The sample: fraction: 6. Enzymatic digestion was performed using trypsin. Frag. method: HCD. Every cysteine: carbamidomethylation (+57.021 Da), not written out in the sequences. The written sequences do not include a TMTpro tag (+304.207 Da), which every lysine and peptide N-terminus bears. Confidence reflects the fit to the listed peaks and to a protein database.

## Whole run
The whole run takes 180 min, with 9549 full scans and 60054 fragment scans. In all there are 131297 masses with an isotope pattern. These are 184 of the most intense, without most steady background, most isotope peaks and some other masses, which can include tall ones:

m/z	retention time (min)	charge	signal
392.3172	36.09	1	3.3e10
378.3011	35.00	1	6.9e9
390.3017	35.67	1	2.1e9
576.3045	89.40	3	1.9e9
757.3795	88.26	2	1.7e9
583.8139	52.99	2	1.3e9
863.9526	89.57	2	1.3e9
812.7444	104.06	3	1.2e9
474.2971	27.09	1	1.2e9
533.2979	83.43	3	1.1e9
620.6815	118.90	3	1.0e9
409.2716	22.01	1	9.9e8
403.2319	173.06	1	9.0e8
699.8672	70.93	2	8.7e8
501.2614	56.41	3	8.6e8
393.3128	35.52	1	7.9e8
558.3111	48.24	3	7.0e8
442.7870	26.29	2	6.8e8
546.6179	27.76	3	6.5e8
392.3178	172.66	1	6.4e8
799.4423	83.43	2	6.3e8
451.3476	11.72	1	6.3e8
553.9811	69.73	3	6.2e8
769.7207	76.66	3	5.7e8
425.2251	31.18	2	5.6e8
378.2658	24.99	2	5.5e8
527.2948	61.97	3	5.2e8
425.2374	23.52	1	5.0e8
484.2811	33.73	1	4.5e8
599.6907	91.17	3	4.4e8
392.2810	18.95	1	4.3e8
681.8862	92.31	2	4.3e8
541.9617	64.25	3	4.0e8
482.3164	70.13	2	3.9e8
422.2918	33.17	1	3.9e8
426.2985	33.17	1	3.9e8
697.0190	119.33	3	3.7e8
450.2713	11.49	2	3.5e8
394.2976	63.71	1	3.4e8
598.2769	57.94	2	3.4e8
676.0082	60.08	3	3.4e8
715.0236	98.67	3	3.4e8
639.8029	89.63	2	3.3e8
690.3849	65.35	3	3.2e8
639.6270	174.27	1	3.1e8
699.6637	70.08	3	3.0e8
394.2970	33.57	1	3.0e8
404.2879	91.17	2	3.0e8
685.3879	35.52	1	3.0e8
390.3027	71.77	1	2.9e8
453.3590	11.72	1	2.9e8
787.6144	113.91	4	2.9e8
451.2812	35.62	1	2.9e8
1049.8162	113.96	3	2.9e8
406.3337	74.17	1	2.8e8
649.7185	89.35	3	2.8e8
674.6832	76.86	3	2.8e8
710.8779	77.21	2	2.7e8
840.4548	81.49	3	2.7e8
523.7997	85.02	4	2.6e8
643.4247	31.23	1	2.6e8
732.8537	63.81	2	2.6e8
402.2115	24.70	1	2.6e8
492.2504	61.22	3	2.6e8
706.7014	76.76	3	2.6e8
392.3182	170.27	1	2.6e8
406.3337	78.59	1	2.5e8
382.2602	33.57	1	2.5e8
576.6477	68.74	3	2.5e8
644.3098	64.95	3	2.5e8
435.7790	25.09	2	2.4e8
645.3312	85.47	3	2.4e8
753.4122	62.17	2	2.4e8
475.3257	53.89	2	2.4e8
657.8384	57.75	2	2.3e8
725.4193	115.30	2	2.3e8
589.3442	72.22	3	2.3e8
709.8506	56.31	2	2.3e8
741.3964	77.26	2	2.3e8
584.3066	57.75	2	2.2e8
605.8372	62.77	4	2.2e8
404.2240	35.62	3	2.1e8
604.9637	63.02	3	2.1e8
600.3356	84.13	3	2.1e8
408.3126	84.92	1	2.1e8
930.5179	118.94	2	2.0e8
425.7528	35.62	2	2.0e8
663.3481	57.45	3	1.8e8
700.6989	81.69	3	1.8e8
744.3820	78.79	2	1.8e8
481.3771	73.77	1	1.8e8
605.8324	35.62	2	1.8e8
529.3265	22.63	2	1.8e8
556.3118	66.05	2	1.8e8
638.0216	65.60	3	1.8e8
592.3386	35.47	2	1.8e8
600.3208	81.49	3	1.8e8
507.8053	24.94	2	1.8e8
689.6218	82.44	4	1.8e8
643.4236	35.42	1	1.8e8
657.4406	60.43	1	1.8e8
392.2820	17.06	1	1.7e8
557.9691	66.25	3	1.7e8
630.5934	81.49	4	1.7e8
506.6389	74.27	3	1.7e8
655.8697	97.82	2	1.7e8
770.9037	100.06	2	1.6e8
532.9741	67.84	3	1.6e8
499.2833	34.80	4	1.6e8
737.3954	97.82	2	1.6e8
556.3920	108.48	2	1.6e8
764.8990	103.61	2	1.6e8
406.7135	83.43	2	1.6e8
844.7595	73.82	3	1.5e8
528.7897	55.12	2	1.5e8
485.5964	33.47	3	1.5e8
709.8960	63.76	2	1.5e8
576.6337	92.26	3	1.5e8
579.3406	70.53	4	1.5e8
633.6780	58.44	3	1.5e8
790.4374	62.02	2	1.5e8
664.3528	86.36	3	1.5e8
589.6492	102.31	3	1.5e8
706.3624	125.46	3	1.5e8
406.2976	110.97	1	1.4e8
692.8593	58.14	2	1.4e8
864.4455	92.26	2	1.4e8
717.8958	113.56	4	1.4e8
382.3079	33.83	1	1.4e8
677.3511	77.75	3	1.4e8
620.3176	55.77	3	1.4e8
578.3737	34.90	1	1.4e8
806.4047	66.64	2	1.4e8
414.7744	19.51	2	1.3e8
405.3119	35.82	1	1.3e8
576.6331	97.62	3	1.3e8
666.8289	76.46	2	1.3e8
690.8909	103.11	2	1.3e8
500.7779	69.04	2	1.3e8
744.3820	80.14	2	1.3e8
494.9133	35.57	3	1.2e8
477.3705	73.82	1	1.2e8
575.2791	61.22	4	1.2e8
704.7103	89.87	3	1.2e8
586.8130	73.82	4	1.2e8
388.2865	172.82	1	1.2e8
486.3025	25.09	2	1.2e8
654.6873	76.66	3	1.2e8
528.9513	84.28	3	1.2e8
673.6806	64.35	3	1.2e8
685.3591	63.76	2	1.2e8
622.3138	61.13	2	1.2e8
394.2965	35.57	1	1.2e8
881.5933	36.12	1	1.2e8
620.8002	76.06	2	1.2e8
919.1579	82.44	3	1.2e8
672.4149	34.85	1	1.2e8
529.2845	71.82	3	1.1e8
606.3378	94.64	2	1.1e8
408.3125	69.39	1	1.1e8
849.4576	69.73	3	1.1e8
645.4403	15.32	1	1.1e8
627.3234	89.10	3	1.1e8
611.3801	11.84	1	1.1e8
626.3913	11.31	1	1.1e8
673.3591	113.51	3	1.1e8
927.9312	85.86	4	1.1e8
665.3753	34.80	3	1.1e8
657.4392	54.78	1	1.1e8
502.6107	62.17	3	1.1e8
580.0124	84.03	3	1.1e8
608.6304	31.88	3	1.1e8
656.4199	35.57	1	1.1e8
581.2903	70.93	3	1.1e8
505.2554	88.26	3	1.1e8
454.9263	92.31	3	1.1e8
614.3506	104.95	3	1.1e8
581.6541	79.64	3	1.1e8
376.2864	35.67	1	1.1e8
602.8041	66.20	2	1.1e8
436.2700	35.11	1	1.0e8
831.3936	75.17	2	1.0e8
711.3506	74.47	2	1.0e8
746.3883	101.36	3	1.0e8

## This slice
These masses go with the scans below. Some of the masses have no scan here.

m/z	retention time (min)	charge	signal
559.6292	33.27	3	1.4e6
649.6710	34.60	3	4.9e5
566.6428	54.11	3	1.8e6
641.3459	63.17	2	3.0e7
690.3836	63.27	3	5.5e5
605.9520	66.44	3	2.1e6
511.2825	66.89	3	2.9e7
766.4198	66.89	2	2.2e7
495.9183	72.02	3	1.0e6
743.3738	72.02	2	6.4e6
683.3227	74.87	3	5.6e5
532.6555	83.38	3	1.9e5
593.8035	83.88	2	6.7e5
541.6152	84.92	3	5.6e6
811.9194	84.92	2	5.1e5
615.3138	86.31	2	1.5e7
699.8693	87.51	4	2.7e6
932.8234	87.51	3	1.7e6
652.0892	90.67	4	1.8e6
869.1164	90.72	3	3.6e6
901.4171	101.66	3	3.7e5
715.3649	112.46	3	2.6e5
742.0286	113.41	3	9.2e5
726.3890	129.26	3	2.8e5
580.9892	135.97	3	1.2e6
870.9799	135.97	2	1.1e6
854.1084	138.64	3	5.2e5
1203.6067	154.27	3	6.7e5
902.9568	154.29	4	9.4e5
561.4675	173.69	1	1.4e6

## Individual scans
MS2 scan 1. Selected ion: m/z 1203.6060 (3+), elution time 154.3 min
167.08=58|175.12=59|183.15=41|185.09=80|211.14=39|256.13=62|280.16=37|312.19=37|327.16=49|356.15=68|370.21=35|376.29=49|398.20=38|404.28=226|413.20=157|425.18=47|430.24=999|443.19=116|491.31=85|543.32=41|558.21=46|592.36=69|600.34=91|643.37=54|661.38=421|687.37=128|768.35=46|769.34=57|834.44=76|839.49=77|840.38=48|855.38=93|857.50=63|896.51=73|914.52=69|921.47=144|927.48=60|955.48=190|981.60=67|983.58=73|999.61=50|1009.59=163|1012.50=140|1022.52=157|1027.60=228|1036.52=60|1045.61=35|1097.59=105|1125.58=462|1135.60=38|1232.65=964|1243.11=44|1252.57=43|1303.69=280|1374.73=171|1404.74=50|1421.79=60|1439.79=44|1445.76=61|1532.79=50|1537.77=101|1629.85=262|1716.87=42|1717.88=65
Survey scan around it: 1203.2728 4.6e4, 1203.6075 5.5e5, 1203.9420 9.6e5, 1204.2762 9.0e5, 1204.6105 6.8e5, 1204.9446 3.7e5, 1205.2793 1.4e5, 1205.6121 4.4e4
Possible sequences: {"VSTS[Phospho]PVGLPSIDPSGNSPSAAAPLTSFSGIPGTR": "98%"}
Fragment assignments: {"167.08": "internal PS-H2O", "175.12": "y1", "183.15": "internal LP-CO", "185.09": "internal PS", "211.14": "internal LP", "256.13": "internal PSA", "312.19": "internal PLT", "327.16": "internal PSAA", "356.15": "internal PSGN", "376.29": "a1", "398.20": "internal PSAAA", "404.28": "b1", "413.20": "internal PSID", "430.24": "y4", "443.19": "internal PSGNS", "491.31": "b2", "543.32": "y5", "592.36": "b3", "600.34": "y6", "661.38": "b4-H3PO4", "687.37": "y7", "834.44": "y8", "857.50": "b6-H3PO4", "914.52": "b7-H3PO4", "921.47": "y9", "927.48": "a6", "955.48": "b6", "1012.50": "b7", "1022.52": "y10", "1027.60": "b8-H3PO4", "1036.52": "y22++", "1097.59": "a8", "1125.58": "b8", "1135.60": "y11", "1232.65": "y12", "1303.69": "y13", "1374.73": "y14", "1404.74": "b11-H2O", "1439.79": "b12-H3PO4", "1445.76": "y15", "1532.79": "y16", "1537.77": "b12", "1629.85": "y17", "1716.87": "y18", "1717.88": "y18 13C"}

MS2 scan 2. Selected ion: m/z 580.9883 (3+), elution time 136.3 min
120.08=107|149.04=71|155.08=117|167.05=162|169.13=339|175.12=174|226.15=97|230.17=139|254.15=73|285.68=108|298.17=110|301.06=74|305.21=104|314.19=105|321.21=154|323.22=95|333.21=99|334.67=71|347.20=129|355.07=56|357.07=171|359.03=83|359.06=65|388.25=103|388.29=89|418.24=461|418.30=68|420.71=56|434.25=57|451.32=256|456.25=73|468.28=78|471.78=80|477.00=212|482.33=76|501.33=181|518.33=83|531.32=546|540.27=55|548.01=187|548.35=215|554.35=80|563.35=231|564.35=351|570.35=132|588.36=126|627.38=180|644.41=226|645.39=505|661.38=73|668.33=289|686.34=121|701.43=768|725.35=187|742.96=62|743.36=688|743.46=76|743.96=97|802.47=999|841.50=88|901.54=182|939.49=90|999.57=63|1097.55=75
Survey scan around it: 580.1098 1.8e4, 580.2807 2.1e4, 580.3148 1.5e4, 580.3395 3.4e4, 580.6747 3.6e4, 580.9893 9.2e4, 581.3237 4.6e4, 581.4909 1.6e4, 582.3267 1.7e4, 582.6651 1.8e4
Possible sequences: {"T[Phospho]LSGPVTGLLATAR": "99%"}
Fragment assignments: {"155.08": "internal GP", "175.12": "y1", "254.15": "internal GPV", "298.17": "internal PVT", "305.21": "tag ion", "314.19": "y6-NH3++", "347.20": "y3", "418.24": "y4", "468.28": "internal PVTGL", "501.33": "b2-H3PO4", "531.32": "y5", "588.36": "b3-H3PO4", "627.38": "y6-NH3", "644.41": "y6", "645.39": "b4-H3PO4", "668.33": "b3-H2O", "686.34": "b3", "701.43": "y7", "725.35": "b4-H2O", "743.36": "b4", "802.47": "y8", "841.50": "b6-H3PO4", "901.54": "y9", "939.49": "b6", "999.57": "b8-H3PO4", "1097.55": "b8"}

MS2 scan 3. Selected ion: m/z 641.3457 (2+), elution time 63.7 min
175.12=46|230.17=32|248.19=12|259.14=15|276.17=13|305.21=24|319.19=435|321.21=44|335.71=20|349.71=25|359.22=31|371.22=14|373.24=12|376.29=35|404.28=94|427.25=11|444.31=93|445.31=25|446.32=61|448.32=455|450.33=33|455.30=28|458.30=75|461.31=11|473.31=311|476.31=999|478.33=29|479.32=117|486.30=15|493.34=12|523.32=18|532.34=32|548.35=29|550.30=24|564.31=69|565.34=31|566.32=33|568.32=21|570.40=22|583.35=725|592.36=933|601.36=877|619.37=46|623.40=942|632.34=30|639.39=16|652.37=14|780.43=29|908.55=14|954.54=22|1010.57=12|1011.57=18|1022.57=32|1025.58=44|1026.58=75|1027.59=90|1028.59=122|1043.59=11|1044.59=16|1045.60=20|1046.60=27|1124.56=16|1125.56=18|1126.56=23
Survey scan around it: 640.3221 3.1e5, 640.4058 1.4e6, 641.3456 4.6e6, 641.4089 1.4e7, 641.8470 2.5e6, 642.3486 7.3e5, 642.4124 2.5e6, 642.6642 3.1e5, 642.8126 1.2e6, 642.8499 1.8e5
Possible sequences: {"VQS[Phospho]PPLTR": "99%"}
Fragment assignments: {"175.12": "y1", "259.14": "y2-NH3", "276.17": "y2", "305.21": "tag ion", "376.29": "a1", "404.28": "b1", "486.30": "y4", "532.34": "b2", "565.34": "y5-H2O", "566.32": "y5-NH3", "583.35": "y5", "592.36": "p-H3PO4++", "601.36": "b3-H3PO4", "632.34": "p-H2O++", "652.37": "y6-H3PO4", "780.43": "y7-H3PO4", "908.55": "b6-H3PO4"}

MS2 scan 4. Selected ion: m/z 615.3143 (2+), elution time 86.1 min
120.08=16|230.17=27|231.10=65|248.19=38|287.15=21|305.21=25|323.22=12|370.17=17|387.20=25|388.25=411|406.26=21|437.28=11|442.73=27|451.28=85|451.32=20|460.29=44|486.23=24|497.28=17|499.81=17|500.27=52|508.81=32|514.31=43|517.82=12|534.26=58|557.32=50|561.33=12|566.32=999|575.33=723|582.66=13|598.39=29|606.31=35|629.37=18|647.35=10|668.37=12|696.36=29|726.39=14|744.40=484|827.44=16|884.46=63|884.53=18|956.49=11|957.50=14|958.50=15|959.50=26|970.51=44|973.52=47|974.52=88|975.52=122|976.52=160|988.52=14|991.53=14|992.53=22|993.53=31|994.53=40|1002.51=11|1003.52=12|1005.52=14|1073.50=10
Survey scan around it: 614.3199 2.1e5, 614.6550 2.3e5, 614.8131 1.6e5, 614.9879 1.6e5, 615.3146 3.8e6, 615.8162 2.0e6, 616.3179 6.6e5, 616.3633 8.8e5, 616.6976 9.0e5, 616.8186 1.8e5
Possible sequences: {"T[Phospho]PIFRPD": "99%"}
Fragment assignments: {"120.08": "F immonium", "231.10": "y2", "305.21": "tag ion", "370.17": "y3-NH3", "387.20": "y3", "451.28": "b5-H3PO4++", "486.23": "b1", "499.81": "b6-H3PO4++", "500.27": "b5++", "514.31": "internal PIFR", "534.26": "y4", "566.32": "p-H3PO4++", "598.39": "b3-H3PO4", "606.31": "p-H2O++", "647.35": "y5", "668.37": "a3", "696.36": "b3", "726.39": "y6-H2O", "744.40": "y6"}

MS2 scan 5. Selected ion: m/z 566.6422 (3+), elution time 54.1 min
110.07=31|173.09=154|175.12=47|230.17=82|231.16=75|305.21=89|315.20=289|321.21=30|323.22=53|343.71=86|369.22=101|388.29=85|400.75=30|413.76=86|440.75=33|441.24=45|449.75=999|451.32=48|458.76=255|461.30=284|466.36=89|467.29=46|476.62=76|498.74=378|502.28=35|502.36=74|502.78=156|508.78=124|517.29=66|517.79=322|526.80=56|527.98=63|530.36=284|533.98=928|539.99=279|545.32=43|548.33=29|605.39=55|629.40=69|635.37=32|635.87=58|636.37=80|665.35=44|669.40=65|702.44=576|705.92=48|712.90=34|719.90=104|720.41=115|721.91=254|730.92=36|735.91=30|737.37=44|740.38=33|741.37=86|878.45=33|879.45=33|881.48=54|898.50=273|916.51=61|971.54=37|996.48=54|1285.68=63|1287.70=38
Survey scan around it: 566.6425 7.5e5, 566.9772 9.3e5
Possible sequences: {"RVS[Phospho]GPDPKPG": "99%"}
Fragment assignments: {"173.09": "y2", "231.16": "b1++", "305.21": "tag ion", "315.20": "b3-H3PO4++", "343.71": "b4-H3PO4++", "449.75": "b6-H3PO4++", "498.74": "b6++", "502.36": "internal PK-CO", "530.36": "internal PK", "533.98": "p-H3PO4+++", "605.39": "y3", "629.40": "b3-H3PO4", "702.44": "y4", "898.50": "b6-H3PO4", "971.54": "y7", "996.48": "b6"}

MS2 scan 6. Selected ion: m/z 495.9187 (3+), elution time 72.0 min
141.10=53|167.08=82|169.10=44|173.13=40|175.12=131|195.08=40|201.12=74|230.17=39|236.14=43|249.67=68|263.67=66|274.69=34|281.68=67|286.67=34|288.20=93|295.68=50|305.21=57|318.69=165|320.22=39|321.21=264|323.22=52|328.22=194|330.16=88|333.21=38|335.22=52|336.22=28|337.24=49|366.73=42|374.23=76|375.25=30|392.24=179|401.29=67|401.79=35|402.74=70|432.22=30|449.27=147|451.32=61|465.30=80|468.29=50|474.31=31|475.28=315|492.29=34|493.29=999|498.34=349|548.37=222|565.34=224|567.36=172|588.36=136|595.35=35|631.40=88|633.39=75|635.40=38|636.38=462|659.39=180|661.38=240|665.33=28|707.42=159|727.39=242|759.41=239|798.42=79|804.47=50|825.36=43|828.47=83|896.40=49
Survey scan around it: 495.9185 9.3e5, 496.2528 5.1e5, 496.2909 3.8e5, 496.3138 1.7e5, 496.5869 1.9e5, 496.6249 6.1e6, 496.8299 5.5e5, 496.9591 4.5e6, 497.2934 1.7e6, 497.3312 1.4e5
Possible sequences: {"STPACS[Phospho]PILR": "99%"}
Fragment assignments: {"141.10": "internal PA-CO", "169.10": "internal PA", "175.12": "y1", "249.67": "y4++", "288.20": "y2", "305.21": "tag ion", "392.24": "b1", "401.29": "y3", "465.30": "a2", "475.28": "b2-H2O", "493.29": "b2", "498.34": "y4", "567.36": "y5-H3PO4", "633.39": "a4", "661.38": "b4", "665.33": "y5", "727.39": "y6-H3PO4", "798.42": "y7-H3PO4", "825.36": "y6", "896.40": "y7"}

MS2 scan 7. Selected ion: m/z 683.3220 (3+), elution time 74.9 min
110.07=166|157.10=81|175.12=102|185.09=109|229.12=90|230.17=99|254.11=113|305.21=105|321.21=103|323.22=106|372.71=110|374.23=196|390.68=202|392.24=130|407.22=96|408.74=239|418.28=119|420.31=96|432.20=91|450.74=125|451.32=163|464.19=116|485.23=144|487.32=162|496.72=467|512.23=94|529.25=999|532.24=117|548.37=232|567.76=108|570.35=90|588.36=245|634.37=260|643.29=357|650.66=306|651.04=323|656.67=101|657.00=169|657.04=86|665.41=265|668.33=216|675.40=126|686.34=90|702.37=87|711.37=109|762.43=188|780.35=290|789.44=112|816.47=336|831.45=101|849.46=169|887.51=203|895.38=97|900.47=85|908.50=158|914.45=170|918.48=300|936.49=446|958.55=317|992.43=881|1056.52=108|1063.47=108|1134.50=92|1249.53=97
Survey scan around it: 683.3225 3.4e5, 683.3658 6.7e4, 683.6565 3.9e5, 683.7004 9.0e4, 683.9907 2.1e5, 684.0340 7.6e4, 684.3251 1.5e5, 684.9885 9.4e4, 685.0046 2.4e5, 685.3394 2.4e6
Possible sequences: {"S[Phospho]LTLDAAPDHNPPCR": "85%", "SLT[Phospho]LDAAPDHNPPCR": "10%"}
Fragment assignments for the leading candidate: {"110.07": "H immonium", "175.12": "y1", "229.12": "internal LD", "305.21": "tag ion", "390.68": "y6++", "432.20": "y3", "464.19": "internal PDHN", "487.32": "b2-H3PO4", "496.72": "y8++", "512.23": "y4-NH3", "529.25": "y4", "532.24": "y9++", "567.76": "y10++", "588.36": "b3-H3PO4", "643.29": "y5", "650.66": "p-H3PO4+++", "668.33": "b3-H2O", "686.34": "b3", "711.37": "b11-H3PO4++", "780.35": "y6", "816.47": "b5-H3PO4", "887.51": "b6-H3PO4", "895.38": "y7", "914.45": "b5", "958.55": "b7-H3PO4", "992.43": "y8", "1056.52": "b7", "1063.47": "y9", "1134.50": "y10", "1249.53": "y11"}

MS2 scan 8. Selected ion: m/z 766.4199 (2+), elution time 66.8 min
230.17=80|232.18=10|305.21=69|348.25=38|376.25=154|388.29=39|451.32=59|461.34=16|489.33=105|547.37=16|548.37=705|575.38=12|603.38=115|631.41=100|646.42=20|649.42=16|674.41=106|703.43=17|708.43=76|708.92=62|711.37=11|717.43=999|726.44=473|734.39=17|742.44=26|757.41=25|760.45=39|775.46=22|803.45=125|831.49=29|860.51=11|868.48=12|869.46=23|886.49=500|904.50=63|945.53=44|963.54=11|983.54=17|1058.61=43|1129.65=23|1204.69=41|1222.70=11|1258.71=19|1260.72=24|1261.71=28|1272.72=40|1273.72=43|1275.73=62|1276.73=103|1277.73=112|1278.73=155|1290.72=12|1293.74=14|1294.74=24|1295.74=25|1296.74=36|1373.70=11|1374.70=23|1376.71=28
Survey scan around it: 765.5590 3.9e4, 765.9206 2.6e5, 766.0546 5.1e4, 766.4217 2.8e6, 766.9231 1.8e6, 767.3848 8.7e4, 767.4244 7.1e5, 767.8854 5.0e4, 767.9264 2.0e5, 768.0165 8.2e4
Possible sequences: {"ALNAET[Phospho]PK": "99%"}
Fragment assignments: {"305.21": "tag ion", "348.25": "a1", "376.25": "b1", "451.32": "y1", "461.34": "a2", "489.33": "b2", "548.37": "y2", "575.38": "a3", "603.38": "b3", "631.41": "y3-H3PO4", "646.42": "a4", "674.41": "b4", "711.37": "y3-H2O", "717.43": "p-H3PO4++", "757.41": "p-H2O++", "760.45": "y4-H3PO4", "775.46": "a5", "803.45": "b5", "831.49": "y5-H3PO4", "886.49": "b6-H3PO4", "945.53": "y6-H3PO4", "983.54": "b7-H3PO4", "1058.61": "y7-H3PO4"}

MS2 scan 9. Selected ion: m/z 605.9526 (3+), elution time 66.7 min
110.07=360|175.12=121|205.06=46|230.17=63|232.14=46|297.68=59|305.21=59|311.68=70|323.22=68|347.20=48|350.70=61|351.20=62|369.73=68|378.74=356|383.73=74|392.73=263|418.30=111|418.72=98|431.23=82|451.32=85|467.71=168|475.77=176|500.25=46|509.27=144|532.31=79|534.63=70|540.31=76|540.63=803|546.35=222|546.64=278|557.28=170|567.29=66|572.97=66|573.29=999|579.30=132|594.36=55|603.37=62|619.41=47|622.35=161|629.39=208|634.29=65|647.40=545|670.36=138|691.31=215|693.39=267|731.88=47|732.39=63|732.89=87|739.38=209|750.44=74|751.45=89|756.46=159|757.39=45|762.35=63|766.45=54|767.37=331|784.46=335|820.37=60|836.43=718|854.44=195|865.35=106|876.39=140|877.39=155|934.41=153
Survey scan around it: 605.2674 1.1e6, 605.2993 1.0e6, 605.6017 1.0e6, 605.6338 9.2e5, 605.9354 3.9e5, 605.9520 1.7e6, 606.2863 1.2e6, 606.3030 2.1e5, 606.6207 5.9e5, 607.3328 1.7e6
Possible sequences: {"LQTHPS[Phospho]LGS[Phospho]QAGR": "95%"}
Fragment assignments: {"110.07": "H immonium", "175.12": "y1", "232.14": "y2", "305.21": "tag ion", "383.73": "b4-H2O++", "392.73": "b4++", "418.30": "b1", "431.23": "y4", "467.71": "y9-H3PO4++", "475.77": "b6-H3PO4++", "500.25": "y5-H3PO4", "532.31": "b7-H3PO4++", "546.35": "b2", "557.28": "y6-H3PO4", "573.29": "p-H3PO4+++", "619.41": "a3", "629.39": "b3-H2O", "647.40": "b3", "670.36": "y7-H3PO4", "756.46": "a4", "766.45": "b4-H2O", "784.46": "b4", "934.41": "y9-H3PO4"}

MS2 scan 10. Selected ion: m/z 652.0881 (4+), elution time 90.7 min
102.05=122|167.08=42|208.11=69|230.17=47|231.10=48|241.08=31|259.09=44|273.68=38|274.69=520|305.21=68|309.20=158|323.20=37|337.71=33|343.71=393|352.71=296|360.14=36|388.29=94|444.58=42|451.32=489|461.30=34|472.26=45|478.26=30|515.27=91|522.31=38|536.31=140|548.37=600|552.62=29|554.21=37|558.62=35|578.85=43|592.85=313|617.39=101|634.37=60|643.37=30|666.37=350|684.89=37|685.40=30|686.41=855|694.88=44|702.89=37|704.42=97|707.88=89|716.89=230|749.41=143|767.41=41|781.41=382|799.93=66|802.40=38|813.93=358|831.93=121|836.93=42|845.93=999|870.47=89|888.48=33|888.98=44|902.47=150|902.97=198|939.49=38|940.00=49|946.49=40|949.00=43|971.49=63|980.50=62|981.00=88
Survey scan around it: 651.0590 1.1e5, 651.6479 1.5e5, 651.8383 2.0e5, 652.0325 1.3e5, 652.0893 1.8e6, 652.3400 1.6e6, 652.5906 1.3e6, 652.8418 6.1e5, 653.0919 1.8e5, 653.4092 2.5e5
Possible sequences: {"SERPPTVLM[Oxidation]TEELSS[Phospho]PK": "99%"}
Fragment assignments: {"102.05": "E immonium", "231.10": "internal TE", "241.08": "internal EE-H2O", "259.09": "internal EE", "274.69": "y2++", "305.21": "tag ion", "309.20": "y3-H3PO4++", "352.71": "y4-H3PO4++", "360.14": "internal TEE", "451.32": "y1", "478.26": "b6-NH3++", "536.31": "b7++", "548.37": "y2", "592.85": "b8++", "617.39": "y3-H3PO4", "666.37": "b9++", "704.42": "y4-H3PO4", "707.88": "b10-H2O++", "716.89": "b10++", "781.41": "b11++", "802.40": "y4", "836.93": "b12-H2O++", "845.93": "b12++", "902.47": "b13++", "902.97": "b13++ 13C", "980.50": "b15-H3PO4++", "981.00": "b15-H3PO4++ 13C"}

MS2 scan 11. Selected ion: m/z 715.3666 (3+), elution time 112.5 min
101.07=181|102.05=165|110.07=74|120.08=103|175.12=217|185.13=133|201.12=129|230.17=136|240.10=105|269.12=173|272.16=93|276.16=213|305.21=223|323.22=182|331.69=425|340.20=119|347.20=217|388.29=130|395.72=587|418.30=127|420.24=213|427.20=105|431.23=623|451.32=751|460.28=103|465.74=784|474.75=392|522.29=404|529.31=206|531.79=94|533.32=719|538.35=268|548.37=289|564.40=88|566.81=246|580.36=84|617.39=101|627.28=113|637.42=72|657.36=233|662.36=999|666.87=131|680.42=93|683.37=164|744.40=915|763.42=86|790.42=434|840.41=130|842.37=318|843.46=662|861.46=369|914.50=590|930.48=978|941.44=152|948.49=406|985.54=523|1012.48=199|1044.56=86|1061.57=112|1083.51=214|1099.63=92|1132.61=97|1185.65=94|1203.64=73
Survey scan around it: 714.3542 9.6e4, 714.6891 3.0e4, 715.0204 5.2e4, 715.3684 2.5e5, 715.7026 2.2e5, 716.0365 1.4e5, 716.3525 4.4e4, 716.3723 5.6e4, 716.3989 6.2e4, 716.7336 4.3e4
Possible sequences: {"DIEQASLAAVSQS[Phospho]LATR": "98%"}
Fragment assignments: {"101.07": "Q immonium", "102.05": "E immonium", "175.12": "y1", "185.13": "internal LA", "201.12": "internal SL", "272.16": "internal ASL", "276.16": "y2", "305.21": "tag ion", "347.20": "y3", "420.24": "b1", "460.28": "y4", "529.31": "y5-H3PO4", "533.32": "b2", "627.28": "y5", "657.36": "y6-H3PO4", "662.36": "b3", "744.40": "y7-H3PO4", "790.42": "b4", "842.37": "y7", "861.46": "b5", "914.50": "y9-H3PO4", "930.48": "b6-H2O", "941.44": "y8", "948.49": "b6", "985.54": "y10-H3PO4", "1012.48": "y9", "1061.57": "b7", "1083.51": "y10", "1132.61": "b8", "1203.64": "b9"}

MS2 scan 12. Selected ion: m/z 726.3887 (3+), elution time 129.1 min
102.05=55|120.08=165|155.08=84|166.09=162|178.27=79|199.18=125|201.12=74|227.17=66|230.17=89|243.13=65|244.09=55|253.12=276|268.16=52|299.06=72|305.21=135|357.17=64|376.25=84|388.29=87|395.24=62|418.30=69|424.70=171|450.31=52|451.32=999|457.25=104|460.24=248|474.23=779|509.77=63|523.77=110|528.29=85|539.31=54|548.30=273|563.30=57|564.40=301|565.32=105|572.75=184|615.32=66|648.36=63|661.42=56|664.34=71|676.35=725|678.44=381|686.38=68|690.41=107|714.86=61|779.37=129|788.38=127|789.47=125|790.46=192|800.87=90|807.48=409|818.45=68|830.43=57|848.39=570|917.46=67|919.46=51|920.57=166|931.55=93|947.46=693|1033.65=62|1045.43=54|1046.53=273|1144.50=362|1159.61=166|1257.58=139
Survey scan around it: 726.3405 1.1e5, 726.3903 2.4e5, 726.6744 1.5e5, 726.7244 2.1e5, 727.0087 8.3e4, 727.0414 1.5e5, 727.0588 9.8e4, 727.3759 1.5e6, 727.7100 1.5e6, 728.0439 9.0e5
Possible sequences: {"EETDS[Phospho]VVLIENLK": "99%"}
Fragment assignments: {"102.05": "E immonium", "199.18": "internal LI-CO", "227.17": "internal LI", "243.13": "internal IE", "244.09": "internal EN", "305.21": "tag ion", "357.17": "internal IEN", "395.24": "y4-H2O++", "451.32": "y1", "563.30": "b2", "564.40": "y2", "661.42": "y3-NH3", "664.34": "b3", "678.44": "y3", "779.37": "b4", "789.47": "y4-H2O", "790.46": "y4-NH3", "807.48": "y4", "848.39": "b5-H3PO4", "920.57": "y5", "947.46": "b6-H3PO4", "1033.65": "y6", "1045.43": "b6", "1046.53": "b7-H3PO4", "1144.50": "b7", "1159.61": "b8-H3PO4", "1257.58": "b8"}

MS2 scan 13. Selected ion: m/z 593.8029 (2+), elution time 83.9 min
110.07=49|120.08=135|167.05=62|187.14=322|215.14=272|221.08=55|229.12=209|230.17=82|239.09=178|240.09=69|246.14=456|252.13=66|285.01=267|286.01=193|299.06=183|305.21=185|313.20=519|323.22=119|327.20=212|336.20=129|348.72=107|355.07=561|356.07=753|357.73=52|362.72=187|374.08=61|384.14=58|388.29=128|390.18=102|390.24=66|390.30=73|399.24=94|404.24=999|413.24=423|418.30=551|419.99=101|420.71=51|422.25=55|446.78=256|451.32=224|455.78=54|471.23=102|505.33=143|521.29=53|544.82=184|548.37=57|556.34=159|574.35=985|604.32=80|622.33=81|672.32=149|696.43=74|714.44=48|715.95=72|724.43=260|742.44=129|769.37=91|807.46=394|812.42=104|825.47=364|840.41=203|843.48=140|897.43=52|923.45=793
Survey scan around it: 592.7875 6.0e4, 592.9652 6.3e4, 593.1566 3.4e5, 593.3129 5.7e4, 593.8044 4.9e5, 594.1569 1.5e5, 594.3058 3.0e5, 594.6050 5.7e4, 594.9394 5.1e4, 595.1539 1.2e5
Possible sequences: {"LSS[Phospho]PATLN": "99%"}
Fragment assignments: {"229.12": "y2-NH3", "246.14": "y2", "305.21": "tag ion", "390.30": "a1", "418.30": "b1", "505.33": "b2", "574.35": "b3-H3PO4", "672.32": "b3", "742.44": "b5-H3PO4", "812.42": "a5", "840.41": "b5", "843.48": "b6-H3PO4", "923.45": "b6-H2O"}

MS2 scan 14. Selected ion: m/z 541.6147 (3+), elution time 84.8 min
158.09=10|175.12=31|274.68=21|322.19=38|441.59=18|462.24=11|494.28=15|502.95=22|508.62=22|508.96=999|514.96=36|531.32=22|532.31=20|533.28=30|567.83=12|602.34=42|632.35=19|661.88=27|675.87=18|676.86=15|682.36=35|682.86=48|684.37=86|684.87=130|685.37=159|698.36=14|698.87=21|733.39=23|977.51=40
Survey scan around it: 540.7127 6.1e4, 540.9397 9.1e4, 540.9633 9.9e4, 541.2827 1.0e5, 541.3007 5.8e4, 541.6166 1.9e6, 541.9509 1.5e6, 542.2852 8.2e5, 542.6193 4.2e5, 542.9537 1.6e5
Possible sequences: {"SRPFTVAAS[Phospho]FR": "99%"}
Fragment assignments: {"158.09": "y1-NH3", "175.12": "y1", "274.68": "b2++", "322.19": "y2", "462.24": "y4-H3PO4", "508.96": "p-H3PO4+++", "531.32": "b2-NH3", "532.31": "b7++", "533.28": "y5-H3PO4", "567.83": "b8++", "602.34": "b9-H3PO4++", "632.35": "y6-H3PO4", "675.87": "b10-H3PO4++", "733.39": "y7-H3PO4", "977.51": "y9-H3PO4"}

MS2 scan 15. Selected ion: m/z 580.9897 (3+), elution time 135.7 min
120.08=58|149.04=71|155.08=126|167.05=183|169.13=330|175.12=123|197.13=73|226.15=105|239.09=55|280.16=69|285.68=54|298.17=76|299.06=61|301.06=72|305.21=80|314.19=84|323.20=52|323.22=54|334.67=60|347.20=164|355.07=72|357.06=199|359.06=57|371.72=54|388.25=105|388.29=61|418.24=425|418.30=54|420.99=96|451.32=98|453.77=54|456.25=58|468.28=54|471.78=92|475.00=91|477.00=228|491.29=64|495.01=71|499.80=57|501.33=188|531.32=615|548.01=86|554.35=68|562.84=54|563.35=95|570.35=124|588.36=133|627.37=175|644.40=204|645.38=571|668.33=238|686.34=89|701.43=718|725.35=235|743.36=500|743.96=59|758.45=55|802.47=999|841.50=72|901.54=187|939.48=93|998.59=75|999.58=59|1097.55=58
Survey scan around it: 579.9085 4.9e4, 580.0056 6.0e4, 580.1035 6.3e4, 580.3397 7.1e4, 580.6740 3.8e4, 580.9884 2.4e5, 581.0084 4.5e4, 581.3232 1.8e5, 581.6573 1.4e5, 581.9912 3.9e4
The same precursor as scan 2. The peaks in common include scan 2's y1, y3, y4, y5, y6, y7, y8 and y9.
Possible sequences: {"T[Phospho]LSGPVTGLLATAR": "99%"}
Fragment assignments: {"155.08": "internal GP", "169.13": "internal PV-CO", "175.12": "y1", "197.13": "internal PV", "280.16": "internal PVT-H2O", "298.17": "internal PVT", "305.21": "tag ion", "314.19": "y6-NH3++", "347.20": "y3", "418.24": "y4", "468.28": "internal PVTGL", "491.29": "y10-NH3++", "499.80": "y10++", "501.33": "b2-H3PO4", "531.32": "y5", "588.36": "b3-H3PO4", "627.37": "y6-NH3", "644.40": "y6", "645.38": "b4-H3PO4", "668.33": "b3-H2O", "686.34": "b3", "701.43": "y7", "725.35": "b4-H2O", "743.36": "b4", "802.47": "y8", "841.50": "b6-H3PO4", "901.54": "y9", "939.48": "b6", "998.59": "y10", "999.58": "b8-H3PO4", "1097.55": "b8"}

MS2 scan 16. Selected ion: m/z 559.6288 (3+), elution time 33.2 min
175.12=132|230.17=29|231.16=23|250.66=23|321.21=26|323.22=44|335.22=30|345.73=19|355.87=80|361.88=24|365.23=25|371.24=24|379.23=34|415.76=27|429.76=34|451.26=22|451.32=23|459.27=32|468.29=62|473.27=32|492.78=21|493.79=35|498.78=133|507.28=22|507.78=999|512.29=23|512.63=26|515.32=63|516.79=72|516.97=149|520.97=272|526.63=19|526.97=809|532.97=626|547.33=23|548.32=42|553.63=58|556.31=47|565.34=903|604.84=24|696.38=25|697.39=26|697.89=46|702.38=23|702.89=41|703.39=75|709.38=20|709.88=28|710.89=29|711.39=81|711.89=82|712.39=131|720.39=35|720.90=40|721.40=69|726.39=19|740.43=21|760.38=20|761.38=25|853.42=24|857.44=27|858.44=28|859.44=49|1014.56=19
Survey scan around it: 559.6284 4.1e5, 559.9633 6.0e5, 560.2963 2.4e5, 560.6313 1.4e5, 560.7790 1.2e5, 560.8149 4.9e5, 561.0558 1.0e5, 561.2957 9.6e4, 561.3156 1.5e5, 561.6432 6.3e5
Possible sequences: {"RAPQTSS[Phospho]PPPVR": "98%"}
Fragment assignments: {"175.12": "y1", "231.16": "b1++", "371.24": "y3", "379.23": "b4++", "429.76": "b5++", "451.26": "y4-NH3", "468.29": "y4", "473.27": "b6++", "507.78": "b7-H3PO4++", "515.32": "b2-NH3", "526.97": "p-H3PO4+++", "548.32": "y5-NH3", "553.63": "p-H2O+++", "556.31": "b8-H3PO4++", "565.34": "y5", "604.84": "b9-H3PO4++", "721.40": "y7-H3PO4", "740.43": "b4-NH3", "1014.56": "b7-H3PO4"}

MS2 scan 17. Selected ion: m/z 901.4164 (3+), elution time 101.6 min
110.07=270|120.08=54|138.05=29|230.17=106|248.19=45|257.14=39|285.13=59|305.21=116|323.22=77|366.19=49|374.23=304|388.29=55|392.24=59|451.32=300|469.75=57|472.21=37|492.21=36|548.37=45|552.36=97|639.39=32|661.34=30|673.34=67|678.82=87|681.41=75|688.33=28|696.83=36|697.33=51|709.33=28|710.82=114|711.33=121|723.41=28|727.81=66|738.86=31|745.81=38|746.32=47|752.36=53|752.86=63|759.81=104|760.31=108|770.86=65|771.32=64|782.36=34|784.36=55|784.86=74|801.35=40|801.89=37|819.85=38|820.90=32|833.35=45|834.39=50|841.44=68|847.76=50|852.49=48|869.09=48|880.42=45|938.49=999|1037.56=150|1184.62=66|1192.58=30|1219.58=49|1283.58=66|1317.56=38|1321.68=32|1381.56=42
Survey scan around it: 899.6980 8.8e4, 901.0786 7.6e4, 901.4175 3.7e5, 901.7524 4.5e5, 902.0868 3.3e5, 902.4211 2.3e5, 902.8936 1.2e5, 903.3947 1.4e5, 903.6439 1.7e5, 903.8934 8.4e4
Possible sequences: {"S[Phospho]PSDM[Oxidation]ATSGFHFVPCETK": "90%", "SPS[Phospho]DM[Oxidation]ATSGFHFVPCETK": "10%"}
Fragment assignments for the leading candidate: {"110.07": "H immonium", "120.08": "F immonium", "257.14": "internal FH-CO", "285.13": "internal FH", "305.21": "tag ion", "451.32": "y1", "469.75": "y5++", "472.21": "b1", "552.36": "y2", "661.34": "y8++", "673.34": "b4-H3PO4", "681.41": "y3", "710.82": "b11-H3PO4++", "711.33": "b11-H3PO4++ 13C", "759.81": "b11++", "760.31": "b11++ 13C", "771.32": "b4", "784.36": "b12-H3PO4++", "784.86": "b12-H3PO4++ 13C", "833.35": "b12++", "841.44": "y4", "938.49": "y5", "1037.56": "y6", "1184.62": "y7", "1283.58": "b10-H3PO4", "1317.56": "b10-CH4SO", "1321.68": "y8", "1381.56": "b10"}

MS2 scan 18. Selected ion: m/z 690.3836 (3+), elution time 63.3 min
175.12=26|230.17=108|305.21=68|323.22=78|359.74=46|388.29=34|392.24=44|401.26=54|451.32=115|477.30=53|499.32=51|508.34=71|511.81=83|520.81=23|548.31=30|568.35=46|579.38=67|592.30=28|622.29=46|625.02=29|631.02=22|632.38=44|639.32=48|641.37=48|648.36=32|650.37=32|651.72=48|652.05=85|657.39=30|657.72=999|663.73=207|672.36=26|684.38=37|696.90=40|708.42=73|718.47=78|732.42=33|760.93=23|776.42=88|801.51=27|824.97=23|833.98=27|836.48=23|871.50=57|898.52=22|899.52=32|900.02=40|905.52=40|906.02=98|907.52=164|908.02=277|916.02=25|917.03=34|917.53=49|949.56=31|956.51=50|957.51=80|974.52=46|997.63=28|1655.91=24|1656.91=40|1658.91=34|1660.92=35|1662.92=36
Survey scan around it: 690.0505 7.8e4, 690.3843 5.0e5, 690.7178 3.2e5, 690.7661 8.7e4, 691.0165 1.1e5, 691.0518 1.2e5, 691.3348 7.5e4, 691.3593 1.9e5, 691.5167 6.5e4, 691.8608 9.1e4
Possible sequences: {"SKES[Phospho]LQEAGK": "98%"}
Fragment assignments: {"305.21": "tag ion", "392.24": "b1", "451.32": "y1", "477.30": "b3++", "508.34": "y2", "511.81": "b4-H3PO4++", "568.35": "b5-H3PO4++", "579.38": "y3", "632.38": "b6-H3PO4++", "657.72": "p-H3PO4+++", "672.36": "b6-H2O++", "684.38": "p-H2O+++", "696.90": "b7-H3PO4++", "708.42": "y4", "732.42": "b8-H3PO4++", "760.93": "b9-H3PO4++", "836.48": "y5", "949.56": "y6"}

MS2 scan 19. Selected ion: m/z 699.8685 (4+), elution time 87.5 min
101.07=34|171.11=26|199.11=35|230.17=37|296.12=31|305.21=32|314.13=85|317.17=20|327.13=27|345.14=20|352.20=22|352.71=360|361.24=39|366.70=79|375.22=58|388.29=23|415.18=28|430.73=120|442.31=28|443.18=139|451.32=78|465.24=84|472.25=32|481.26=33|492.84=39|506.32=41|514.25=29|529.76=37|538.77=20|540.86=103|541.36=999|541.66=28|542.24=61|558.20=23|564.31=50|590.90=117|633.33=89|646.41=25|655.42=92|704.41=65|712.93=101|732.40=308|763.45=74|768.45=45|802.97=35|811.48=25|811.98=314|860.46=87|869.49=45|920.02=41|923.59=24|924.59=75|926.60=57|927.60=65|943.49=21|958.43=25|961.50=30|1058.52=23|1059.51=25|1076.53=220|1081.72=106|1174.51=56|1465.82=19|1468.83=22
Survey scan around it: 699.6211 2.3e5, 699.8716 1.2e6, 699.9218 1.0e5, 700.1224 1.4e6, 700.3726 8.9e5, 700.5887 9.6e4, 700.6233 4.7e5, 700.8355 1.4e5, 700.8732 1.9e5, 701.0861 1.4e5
Possible sequences: {"CVS[Phospho]VQTDPTDEVPTKK": "99%"}
Fragment assignments: {"101.07": "Q immonium", "171.11": "internal PT-CO", "199.11": "internal PT", "296.12": "internal TDP-H2O", "305.21": "tag ion", "314.13": "internal TDP", "327.13": "internal QTD-H2O", "345.14": "internal QTD", "361.24": "y4+++", "415.18": "internal TDPT", "442.31": "y2++", "443.18": "internal PTDE", "451.32": "y1", "465.24": "b1", "492.84": "y3++", "541.36": "y4++", "541.66": "y9+++", "542.24": "internal PTDEV", "564.31": "b2", "590.90": "y5++", "633.33": "b3-H3PO4", "646.41": "y6-H2O++", "655.42": "y6++", "712.93": "y7++", "732.40": "b4-H3PO4", "763.45": "y8++", "802.97": "y9-H2O++", "811.98": "y9++", "860.46": "b5-H3PO4", "869.49": "y10++", "920.02": "y11++", "958.43": "b5", "961.50": "b6-H3PO4", "1076.53": "b7-H3PO4", "1081.72": "y4", "1174.51": "b7"}

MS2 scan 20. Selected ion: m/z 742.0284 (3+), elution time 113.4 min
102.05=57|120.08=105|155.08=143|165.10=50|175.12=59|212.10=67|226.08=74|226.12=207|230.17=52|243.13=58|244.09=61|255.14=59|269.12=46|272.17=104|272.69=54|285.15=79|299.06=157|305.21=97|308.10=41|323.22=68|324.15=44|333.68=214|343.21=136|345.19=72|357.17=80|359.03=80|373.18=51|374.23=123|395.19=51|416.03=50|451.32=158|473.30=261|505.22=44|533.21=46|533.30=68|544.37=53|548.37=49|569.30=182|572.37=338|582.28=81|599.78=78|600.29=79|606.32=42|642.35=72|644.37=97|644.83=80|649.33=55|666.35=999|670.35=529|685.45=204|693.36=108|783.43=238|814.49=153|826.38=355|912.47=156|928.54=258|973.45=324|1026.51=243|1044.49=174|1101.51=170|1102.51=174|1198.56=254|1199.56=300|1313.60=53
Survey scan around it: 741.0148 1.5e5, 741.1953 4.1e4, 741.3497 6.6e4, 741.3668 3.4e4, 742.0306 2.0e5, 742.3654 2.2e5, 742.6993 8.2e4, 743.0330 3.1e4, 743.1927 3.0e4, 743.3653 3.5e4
Possible sequences: {"S[Phospho]VVIENPGAFCPPEAPR": "99%"}
Fragment assignments: {"102.05": "E immonium", "120.08": "F immonium", "155.08": "internal PG", "175.12": "y1", "212.10": "internal NP", "226.08": "internal EN-H2O", "226.12": "internal PGA", "243.13": "internal IE", "244.09": "internal EN", "255.14": "y2-NH3", "269.12": "internal NPG", "272.17": "y2", "285.15": "y5++", "305.21": "tag ion", "308.10": "internal FC", "324.15": "internal PPE", "333.68": "y6++", "343.21": "y3", "357.17": "internal IEN", "373.18": "internal PGAF", "395.19": "internal PPEA", "473.30": "b2-H3PO4", "533.21": "internal PGAFC", "569.30": "y5", "572.37": "b3-H3PO4", "599.78": "y11++", "600.29": "y11++ 13C", "642.35": "a3", "649.33": "y6-NH3", "666.35": "y6", "670.35": "b3", "685.45": "b4-H3PO4", "783.43": "b4", "814.49": "b5-H3PO4", "826.38": "y7", "912.47": "b5", "928.54": "b6-H3PO4", "973.45": "y8", "1026.51": "b6", "1044.49": "y9", "1101.51": "y10", "1102.51": "y10 13C", "1198.56": "y11", "1199.56": "y11 13C"}

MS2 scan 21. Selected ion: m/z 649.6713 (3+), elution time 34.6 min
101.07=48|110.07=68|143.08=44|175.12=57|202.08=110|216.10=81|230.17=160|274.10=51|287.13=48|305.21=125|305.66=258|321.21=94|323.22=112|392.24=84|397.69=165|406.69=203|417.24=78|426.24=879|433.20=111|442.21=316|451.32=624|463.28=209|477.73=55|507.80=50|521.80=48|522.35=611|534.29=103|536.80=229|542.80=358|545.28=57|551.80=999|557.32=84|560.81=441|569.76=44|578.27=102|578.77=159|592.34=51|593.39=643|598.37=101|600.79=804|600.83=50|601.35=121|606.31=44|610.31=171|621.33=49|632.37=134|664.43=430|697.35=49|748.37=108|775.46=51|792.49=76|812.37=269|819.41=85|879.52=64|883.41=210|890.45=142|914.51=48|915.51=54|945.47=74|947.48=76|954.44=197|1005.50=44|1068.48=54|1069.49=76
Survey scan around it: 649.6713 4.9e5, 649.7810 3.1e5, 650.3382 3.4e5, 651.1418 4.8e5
Possible sequences: {"SAM[Oxidation]SDAANSQAAAK": "99%"}
Fragment assignments: {"101.07": "Q immonium", "274.10": "internal SDA", "287.13": "internal SQA", "305.21": "tag ion", "392.24": "b1", "451.32": "y1", "463.28": "b2", "522.35": "y2", "593.39": "y3", "610.31": "b3", "664.43": "y4", "697.35": "b4", "748.37": "b5-CH4SO", "775.46": "y5-NH3", "792.49": "y5", "812.37": "b5", "819.41": "b6-CH4SO", "879.52": "y6", "883.41": "b6", "890.45": "b7-CH4SO", "954.44": "b7", "1068.48": "b8"}

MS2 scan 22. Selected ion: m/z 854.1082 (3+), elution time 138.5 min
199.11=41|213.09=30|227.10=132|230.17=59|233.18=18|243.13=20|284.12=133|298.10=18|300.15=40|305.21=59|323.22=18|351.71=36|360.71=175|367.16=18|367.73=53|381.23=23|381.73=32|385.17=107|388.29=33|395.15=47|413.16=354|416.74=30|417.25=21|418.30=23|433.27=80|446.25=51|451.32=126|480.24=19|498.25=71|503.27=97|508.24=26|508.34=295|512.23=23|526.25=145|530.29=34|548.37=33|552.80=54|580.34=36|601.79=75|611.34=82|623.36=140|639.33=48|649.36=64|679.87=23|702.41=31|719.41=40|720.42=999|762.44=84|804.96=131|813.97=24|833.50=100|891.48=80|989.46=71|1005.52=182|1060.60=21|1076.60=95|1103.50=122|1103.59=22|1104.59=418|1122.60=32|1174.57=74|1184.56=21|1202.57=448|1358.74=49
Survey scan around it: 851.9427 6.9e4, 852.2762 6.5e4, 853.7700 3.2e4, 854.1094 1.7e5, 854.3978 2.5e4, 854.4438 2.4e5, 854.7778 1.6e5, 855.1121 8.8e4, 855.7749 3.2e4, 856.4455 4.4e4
Possible sequences: {"QFS[Phospho]LENVPEGELLPDGK": "98%"}
Fragment assignments: {"199.11": "internal PE-CO", "213.09": "internal PD", "227.10": "internal PE", "243.13": "internal LE", "284.12": "internal PEG", "300.15": "internal GEL", "305.21": "tag ion", "351.71": "y4-H2O++", "360.71": "y4++", "413.16": "internal PEGE", "417.25": "y5++", "433.27": "b1", "451.32": "y1", "508.34": "y2", "526.25": "internal PEGEL", "580.34": "b2", "623.36": "y3", "639.33": "internal PEGELL", "649.36": "b3-H3PO4", "679.87": "y10++", "702.41": "y4-H2O", "720.42": "y4", "762.44": "b4-H3PO4", "833.50": "y5", "891.48": "b5-H3PO4", "989.46": "b5", "1005.52": "b6-H3PO4", "1103.50": "b6", "1104.59": "b7-H3PO4", "1174.57": "a7", "1184.56": "b7-H2O", "1202.57": "b7", "1358.74": "y10"}

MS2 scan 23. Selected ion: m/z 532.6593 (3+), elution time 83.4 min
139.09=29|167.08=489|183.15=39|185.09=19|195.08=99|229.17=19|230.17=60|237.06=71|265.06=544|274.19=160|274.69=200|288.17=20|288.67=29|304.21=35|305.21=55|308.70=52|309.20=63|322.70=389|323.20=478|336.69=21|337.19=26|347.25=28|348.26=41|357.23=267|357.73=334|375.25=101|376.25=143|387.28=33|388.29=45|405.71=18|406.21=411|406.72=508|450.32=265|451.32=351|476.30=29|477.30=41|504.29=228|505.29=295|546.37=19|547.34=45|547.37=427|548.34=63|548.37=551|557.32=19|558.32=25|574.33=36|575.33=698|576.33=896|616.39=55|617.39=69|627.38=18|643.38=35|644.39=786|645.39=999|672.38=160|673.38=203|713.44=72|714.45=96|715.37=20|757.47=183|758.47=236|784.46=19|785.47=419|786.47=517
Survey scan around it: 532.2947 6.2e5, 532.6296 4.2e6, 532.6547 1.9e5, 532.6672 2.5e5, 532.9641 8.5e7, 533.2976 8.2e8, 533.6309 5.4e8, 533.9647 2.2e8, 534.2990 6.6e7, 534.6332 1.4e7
Possible sequences: {"LPRLPS[Phospho]PK": "90%"}
Fragment assignments: {"274.69": "y2++", "305.21": "tag ion", "309.20": "y3-H3PO4++", "357.73": "y4-H3PO4++", "406.72": "y4++", "451.32": "y1", "548.37": "y2", "617.39": "y3-H3PO4", "714.45": "y4-H3PO4", "715.37": "y3"}

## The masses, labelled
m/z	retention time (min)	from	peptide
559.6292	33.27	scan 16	RAPQTSS[Phospho]PPPVR
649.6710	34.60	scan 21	SAM[Oxidation]SDAANSQAAAK
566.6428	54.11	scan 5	RVS[Phospho]GPDPKPG
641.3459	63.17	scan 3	VQS[Phospho]PPLTR
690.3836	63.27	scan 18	SKES[Phospho]LQEAGK
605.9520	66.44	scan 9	LQTHPS[Phospho]LGS[Phospho]QAGR
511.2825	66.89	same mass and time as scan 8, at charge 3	ALNAET[Phospho]PK
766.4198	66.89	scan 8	ALNAET[Phospho]PK
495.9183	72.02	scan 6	STPACS[Phospho]PILR
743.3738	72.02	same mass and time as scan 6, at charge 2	STPACS[Phospho]PILR
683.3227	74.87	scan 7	S[Phospho]LTLDAAPDHNPPCR (site uncertain)
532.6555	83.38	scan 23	LPRLPS[Phospho]PK
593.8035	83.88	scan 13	LSS[Phospho]PATLN
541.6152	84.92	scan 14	SRPFTVAAS[Phospho]FR
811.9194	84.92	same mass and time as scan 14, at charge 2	SRPFTVAAS[Phospho]FR
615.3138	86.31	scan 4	T[Phospho]PIFRPD
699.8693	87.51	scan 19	CVS[Phospho]VQTDPTDEVPTKK
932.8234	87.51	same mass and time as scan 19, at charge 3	CVS[Phospho]VQTDPTDEVPTKK
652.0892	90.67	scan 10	SERPPTVLM[Oxidation]TEELSS[Phospho]PK
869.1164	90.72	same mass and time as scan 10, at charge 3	SERPPTVLM[Oxidation]TEELSS[Phospho]PK
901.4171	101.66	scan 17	S[Phospho]PSDM[Oxidation]ATSGFHFVPCETK (site uncertain)
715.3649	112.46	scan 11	DIEQASLAAVSQS[Phospho]LATR
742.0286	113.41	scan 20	S[Phospho]VVIENPGAFCPPEAPR
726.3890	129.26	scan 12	EETDS[Phospho]VVLIENLK
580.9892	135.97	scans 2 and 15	T[Phospho]LSGPVTGLLATAR
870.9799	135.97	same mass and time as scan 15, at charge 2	T[Phospho]LSGPVTGLLATAR
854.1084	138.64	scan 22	QFS[Phospho]LENVPEGELLPDGK
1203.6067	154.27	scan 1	VSTS[Phospho]PVGLPSIDPSGNSPSAAAPLTSFSGIPGTR
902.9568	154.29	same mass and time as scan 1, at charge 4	VSTS[Phospho]PVGLPSIDPSGNSPSAAAPLTSFSGIPGTR
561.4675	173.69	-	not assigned